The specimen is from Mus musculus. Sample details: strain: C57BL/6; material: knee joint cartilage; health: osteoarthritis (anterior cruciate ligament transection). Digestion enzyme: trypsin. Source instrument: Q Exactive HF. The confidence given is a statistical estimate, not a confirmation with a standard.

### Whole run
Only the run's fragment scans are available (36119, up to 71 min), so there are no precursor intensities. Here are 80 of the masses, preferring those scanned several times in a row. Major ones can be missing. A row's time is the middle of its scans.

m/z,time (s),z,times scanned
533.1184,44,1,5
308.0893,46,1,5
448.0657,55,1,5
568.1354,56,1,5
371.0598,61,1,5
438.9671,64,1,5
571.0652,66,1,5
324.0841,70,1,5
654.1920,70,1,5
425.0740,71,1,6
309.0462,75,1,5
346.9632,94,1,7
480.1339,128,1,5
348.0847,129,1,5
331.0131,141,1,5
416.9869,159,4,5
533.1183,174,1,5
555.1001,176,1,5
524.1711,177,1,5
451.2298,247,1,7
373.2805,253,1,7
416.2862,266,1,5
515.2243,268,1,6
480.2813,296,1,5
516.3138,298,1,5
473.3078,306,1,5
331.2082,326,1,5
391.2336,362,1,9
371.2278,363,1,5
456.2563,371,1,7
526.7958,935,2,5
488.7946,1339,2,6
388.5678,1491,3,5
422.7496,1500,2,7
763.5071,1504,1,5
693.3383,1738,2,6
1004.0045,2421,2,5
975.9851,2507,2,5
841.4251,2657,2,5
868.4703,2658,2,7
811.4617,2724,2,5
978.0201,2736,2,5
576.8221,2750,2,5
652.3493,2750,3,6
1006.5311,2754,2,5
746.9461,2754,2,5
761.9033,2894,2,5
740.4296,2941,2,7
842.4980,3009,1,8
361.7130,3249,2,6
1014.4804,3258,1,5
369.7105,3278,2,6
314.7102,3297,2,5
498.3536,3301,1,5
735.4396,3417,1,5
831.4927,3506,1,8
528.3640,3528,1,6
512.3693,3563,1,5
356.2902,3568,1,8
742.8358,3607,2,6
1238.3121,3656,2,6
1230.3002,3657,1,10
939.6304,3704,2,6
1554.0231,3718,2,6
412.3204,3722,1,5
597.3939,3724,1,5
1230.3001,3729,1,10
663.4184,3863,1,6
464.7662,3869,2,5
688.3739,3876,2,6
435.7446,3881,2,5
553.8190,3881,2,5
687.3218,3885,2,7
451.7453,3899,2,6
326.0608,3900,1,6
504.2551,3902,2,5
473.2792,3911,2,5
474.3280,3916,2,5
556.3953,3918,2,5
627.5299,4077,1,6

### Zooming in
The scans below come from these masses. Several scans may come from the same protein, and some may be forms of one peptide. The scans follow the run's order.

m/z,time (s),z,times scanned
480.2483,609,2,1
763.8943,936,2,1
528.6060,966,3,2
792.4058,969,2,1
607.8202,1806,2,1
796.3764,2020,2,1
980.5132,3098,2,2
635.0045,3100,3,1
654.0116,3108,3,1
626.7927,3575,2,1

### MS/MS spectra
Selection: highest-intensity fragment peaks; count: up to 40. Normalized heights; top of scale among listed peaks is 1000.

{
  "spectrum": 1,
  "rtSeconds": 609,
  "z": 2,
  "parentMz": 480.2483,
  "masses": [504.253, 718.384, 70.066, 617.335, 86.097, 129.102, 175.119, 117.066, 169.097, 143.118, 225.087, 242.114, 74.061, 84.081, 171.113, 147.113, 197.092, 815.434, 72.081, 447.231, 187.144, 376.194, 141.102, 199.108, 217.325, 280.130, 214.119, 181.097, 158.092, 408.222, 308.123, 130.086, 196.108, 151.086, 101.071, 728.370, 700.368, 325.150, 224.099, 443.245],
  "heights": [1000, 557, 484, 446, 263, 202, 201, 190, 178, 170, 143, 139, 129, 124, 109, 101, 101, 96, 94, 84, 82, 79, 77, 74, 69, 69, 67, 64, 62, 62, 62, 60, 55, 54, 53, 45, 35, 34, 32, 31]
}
Candidate: [Carbamidomethyl]-SPTLGASNR
Certainty: 0.80
Competing matches: another sequence or form (confidence 0.20)
Protein: Myeloperoxidase (Mpo, P11247), if the peptide is right
Ion assignments: 70.066 is imm. P; 74.061 is imm. T; 86.097 is imm. L/I; 117.066 is a1+; 143.118 is internal-LG-CO; 158.092 is y1-NH3+; 171.113 is internal-LG; 175.119 is y1+; 181.097 is internal-PT-H2O; 199.108 is internal-PT; 214.119 is a2+; 242.114 is b2+; 325.150 is b3-H2O+; 376.194 is y3+; 408.222 is y8++; 447.231 is y4+; 504.253 is y5+; 617.335 is y6+; 700.368 is y7-H2O+; 718.384 is y7+; 815.434 is y8+

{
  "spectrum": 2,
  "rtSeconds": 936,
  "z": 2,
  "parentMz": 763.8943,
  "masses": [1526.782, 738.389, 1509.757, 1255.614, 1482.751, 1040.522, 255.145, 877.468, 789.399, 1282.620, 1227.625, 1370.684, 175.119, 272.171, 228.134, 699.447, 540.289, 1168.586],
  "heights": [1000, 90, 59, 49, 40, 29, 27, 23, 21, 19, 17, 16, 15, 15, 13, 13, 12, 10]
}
Candidate: LNNQYRPTGPNPR
Certainty: 0.90
Competing matches: n/a
Protein: Myeloperoxidase (Mpo, P11247)
Ion assignments: 175.119 is y1+; 228.134 is b2+; 255.145 is y2-NH3+; 272.171 is y2+; 540.289 is y5+; 738.389 is y7+; 789.399 is b6+; 877.468 is y8-NH3+; 1040.522 is y9-NH3+; 1168.586 is y10-NH3+; 1227.625 is a11+; 1255.614 is b11+; 1282.620 is y11-NH3+; 1526.782 is precursor+

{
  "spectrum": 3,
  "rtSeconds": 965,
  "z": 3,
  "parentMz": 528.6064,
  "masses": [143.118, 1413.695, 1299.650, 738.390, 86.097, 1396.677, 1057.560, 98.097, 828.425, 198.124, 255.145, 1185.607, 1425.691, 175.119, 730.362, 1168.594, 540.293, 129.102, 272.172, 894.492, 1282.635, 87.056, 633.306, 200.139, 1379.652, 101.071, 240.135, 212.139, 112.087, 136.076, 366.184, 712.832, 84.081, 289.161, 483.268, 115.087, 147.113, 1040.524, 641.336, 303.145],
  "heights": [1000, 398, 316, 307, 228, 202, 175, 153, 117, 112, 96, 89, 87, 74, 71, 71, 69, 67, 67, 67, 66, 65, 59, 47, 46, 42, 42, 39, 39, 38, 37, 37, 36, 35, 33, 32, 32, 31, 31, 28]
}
Compared with scan 2, the neutral mass is about 57.02 Da heavier. Shared peaks include scan 2's y1+, y2+, y5+ and y7+.
Candidate: [Carbamidomethyl]-LNNQYRPTGPNPR
Certainty: 0.90
Competing matches: n/a
Protein: Myeloperoxidase (Mpo, P11247)
Ion assignments: 86.097 is imm. L/I; 87.056 is imm. N; 101.071 is imm. Q; 112.087 is imm. R-NH3; 136.076 is imm. Y; 143.118 is a1+; 175.119 is y1+; 255.145 is y2-NH3+; 272.172 is y2+; 483.268 is y4+; 540.293 is y5+; 641.336 is y6+; 738.390 is y7+; 828.425 is b6-H2O+; 894.492 is y8+; 1040.524 is y9-NH3+; 1057.560 is y9+; 1168.594 is y10-NH3+; 1185.607 is y10+; 1282.635 is y11-NH3+; 1299.650 is y11+; 1396.677 is y12-NH3+; 1413.695 is y12+

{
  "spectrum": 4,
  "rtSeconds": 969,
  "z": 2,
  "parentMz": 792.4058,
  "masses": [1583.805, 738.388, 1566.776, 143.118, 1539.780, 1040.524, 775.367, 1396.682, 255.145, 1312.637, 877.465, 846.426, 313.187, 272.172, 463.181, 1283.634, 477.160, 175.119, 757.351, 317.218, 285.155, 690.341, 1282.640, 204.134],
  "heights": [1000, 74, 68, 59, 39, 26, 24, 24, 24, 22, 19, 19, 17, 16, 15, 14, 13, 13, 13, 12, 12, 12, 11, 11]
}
Candidate: [Carbamidomethyl]-LNNQYRPTGPNPR
Certainty: 0.40
Competing matches: another sequence or form (confidence 0.60)
Protein: Myeloperoxidase (Mpo, P11247), if the peptide is right
Ion assignments: 143.118 is a1+; 175.119 is y1+; 255.145 is y2-NH3+; 272.172 is y2+; 285.155 is b2+; 738.388 is y7+; 846.426 is b6+; 877.465 is y8-NH3+; 1040.524 is y9-NH3+; 1282.640 is y11-NH3+; 1283.634 is y11-NH3+ 13C; 1312.637 is b11+; 1396.682 is y12-NH3+; 1583.805 is precursor+

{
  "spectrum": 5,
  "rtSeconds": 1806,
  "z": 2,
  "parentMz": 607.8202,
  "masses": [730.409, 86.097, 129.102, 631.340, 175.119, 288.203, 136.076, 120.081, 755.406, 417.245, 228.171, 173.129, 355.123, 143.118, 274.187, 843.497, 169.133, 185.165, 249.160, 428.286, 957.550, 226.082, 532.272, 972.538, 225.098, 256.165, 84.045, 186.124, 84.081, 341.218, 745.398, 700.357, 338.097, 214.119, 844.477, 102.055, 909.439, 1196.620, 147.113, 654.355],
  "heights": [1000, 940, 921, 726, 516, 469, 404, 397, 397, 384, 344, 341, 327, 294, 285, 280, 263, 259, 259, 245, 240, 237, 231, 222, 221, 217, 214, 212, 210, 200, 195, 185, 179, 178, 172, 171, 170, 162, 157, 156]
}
Candidate: QNQ[Deamidated]IVVDEIR
Certainty: 0.99
Competing matches: n/a
Protein: Myeloperoxidase (Mpo, P11247)
Ion assignments: 84.045 is imm. E-H2O; 86.097 is imm. L/I; 102.055 is imm. E; 175.119 is y1+; 225.098 is b2-H2O+; 226.082 is b2-NH3+; 288.203 is y2+; 355.123 is b3-NH3+; 417.245 is y3+; 532.272 is y4+; 631.340 is y5+; 730.409 is y6+; 843.497 is y7+; 909.439 is b8-H2O+; 972.538 is y8+

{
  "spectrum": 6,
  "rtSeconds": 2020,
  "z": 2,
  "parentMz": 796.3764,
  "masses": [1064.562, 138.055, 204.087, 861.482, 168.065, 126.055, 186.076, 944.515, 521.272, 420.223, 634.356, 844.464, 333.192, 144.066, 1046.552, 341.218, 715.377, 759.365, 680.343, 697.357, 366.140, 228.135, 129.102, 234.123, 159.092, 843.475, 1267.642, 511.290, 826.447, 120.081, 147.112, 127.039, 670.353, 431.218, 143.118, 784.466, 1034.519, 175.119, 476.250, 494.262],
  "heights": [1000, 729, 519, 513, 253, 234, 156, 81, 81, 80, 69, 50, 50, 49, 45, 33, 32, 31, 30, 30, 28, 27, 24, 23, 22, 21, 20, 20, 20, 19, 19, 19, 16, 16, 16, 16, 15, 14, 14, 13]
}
Candidate: LN[Glycan:HexNAc2Hex2]LTSWK
Certainty: 0.90
Competing matches: n/a
Protein: Myeloperoxidase (Mpo, P11247)
Ion assignments: 129.102 is y1-H2O+; 138.055 is ox HexNAc fragment; 144.066 is ox HexNAc fragment; 147.112 is y1+; 159.092 is imm. W; 168.065 is ox HexNAc-2H2O; 186.076 is ox HexNAc-H2O; 204.087 is ox HexNAc; 228.135 is b2+; 333.192 is y2+; 341.218 is b3+; 366.140 is ox HexHexNAc; 420.223 is y3+; 511.290 is b5-H2O+; 521.272 is y4+; 634.356 is y5+; 715.377 is b6+; 861.482 is Y0+; 1064.562 is Y1+; 1267.642 is Y2+

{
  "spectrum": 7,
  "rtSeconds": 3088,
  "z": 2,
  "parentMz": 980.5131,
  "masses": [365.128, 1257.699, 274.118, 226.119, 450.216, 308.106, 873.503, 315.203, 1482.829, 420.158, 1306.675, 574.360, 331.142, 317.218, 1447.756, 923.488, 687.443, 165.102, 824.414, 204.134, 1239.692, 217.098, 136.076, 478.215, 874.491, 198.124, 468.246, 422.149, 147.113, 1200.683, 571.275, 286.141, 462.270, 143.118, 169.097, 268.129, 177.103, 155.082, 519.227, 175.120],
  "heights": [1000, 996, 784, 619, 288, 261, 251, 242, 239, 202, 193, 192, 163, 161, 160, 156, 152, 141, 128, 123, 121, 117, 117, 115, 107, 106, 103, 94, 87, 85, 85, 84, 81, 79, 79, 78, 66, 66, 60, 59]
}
Candidate: unassigned

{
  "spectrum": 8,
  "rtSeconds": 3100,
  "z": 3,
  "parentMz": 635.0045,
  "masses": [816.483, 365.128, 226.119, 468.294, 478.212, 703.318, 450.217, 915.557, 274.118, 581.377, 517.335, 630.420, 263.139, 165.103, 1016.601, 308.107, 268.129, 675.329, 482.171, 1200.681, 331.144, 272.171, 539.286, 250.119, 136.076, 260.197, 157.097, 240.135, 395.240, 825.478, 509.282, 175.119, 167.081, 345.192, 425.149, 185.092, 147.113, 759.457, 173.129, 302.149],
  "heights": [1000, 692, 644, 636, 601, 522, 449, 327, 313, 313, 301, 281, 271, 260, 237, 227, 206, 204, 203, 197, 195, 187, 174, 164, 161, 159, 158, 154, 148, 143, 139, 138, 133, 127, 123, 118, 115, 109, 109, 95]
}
Candidate: FC[Carbamidomethyl]GLPQPSTVGELGTVLK
Certainty: 0.99
Competing matches: n/a
Protein: Myeloperoxidase (Mpo, P11247)
Ion assignments: 147.113 is y1+; 157.097 is internal-VG; 167.081 is internal-PS-H2O; 185.092 is internal-PS; 226.119 is internal-PQ; 260.197 is y2+; 308.107 is b2+; 331.144 is internal-C[Carbamidomethyl]GL; 365.128 is b3+; 450.217 is a4+; 478.212 is b4+; 517.335 is y5+; 630.420 is y6+; 675.329 is a6+; 703.318 is b6+; 759.457 is y7+; 816.483 is y8+; 915.557 is y9+; 1016.601 is y10+; 1200.681 is y12+

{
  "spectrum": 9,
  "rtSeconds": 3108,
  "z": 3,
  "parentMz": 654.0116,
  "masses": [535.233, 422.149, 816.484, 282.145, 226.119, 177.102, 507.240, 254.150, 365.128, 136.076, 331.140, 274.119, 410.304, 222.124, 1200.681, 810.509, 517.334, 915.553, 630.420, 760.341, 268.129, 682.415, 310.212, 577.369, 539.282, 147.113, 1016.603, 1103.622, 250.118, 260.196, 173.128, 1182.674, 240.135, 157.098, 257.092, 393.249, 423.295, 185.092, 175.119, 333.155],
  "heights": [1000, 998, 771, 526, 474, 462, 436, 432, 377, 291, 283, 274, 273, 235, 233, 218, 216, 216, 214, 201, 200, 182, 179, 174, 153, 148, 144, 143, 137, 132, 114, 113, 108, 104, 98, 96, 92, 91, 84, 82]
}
Relative to scan 8, the neutral mass is about 57.02 Da heavier. The peaks in common include that scan's y1+, y2+, y5+, y6+, y8+, y9+, y10+ and y12+. Shifted by that mass: scan 8's b2+ to 365.128, b3+ to 422.149, b4+ to 535.233, b6+ to 760.341.
Candidate: [Carbamidomethyl]-FC[Carbamidomethyl]GLPQPSTVGELGTVLK
Certainty: 0.90
Competing matches: n/a
Protein: Myeloperoxidase (Mpo, P11247)
Ion assignments: 147.113 is y1+; 157.098 is internal-VG; 177.102 is a1+; 185.092 is internal-PS; 226.119 is internal-PQ; 260.196 is y2+; 331.140 is internal-C[Carbamidomethyl]GL; 365.128 is b2+; 422.149 is b3+; 507.240 is a4+; 517.334 is y5+; 535.233 is b4+; 630.420 is y6+; 760.341 is b6+; 816.484 is y8+; 915.553 is y9+; 1016.603 is y10+; 1103.622 is y11+; 1182.674 is y12-H2O+; 1200.681 is y12+

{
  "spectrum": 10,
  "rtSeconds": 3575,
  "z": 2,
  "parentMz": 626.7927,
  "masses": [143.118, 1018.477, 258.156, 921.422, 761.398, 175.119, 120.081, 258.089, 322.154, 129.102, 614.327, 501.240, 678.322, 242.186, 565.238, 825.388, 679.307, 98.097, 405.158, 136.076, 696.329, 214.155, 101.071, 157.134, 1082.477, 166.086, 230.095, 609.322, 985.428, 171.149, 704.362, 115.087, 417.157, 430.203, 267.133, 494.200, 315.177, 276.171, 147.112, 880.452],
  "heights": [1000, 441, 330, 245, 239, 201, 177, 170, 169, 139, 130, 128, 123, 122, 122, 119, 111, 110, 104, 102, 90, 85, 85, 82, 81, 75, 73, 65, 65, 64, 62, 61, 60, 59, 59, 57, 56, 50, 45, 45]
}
Candidate: [Carbamidomethyl]-IPC[Carbamidomethyl]FLAGDM[Oxidation]R
Certainty: 0.90
Competing matches: n/a
Protein: Myeloperoxidase (Mpo, P11247)
Ion assignments: 120.081 is imm. F; 143.118 is a1+; 175.119 is y1+; 258.156 is y2-CH4SO+; 322.154 is y2+; 405.158 is internal-PC[Carbamidomethyl]F; 430.203 is y4-CH4SO+; 494.200 is y4+; 501.240 is y5-CH4SO+; 565.238 is y5+; 614.327 is y6-CH4SO+; 678.322 is y6+; 761.398 is y7-CH4SO+; 825.388 is y7+; 921.422 is y8-CH4SO+; 985.428 is y8+; 1018.477 is y9-CH4SO+; 1082.477 is y9+

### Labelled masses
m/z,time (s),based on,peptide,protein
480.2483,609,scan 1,[Carbamidomethyl]-SPTLGASNR (uncertain),"Mpo, if the peptide is right"
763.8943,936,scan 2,LNNQYRPTGPNPR,Mpo
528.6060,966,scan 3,[Carbamidomethyl]-LNNQYRPTGPNPR,Mpo
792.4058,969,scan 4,[Carbamidomethyl]-LNNQYRPTGPNPR (only a guess),"Mpo, if the peptide is right"
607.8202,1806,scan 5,QNQ[Deamidated]IVVDEIR,Mpo
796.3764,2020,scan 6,LN[Glycan:HexNAc2Hex2]LTSWK,Mpo
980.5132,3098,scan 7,no label,-
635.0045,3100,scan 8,FC[Carbamidomethyl]GLPQPSTVGELGTVLK,Mpo
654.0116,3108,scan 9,[Carbamidomethyl]-FC[Carbamidomethyl]GLPQPSTVGELGTVLK,Mpo
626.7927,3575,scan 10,[Carbamidomethyl]-IPC[Carbamidomethyl]FLAGDM[Oxidation]R,Mpo

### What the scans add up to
- Scans 2, 3, 5, 6, 8, 9 and 10: 5 peptides of Myeloperoxidase (Mpo, P11247). These scans cover residues 370-379, 486-498, 534-543, 579-596 and 710-716 of its 718 residues. Scans 1 and 4 may belong here too.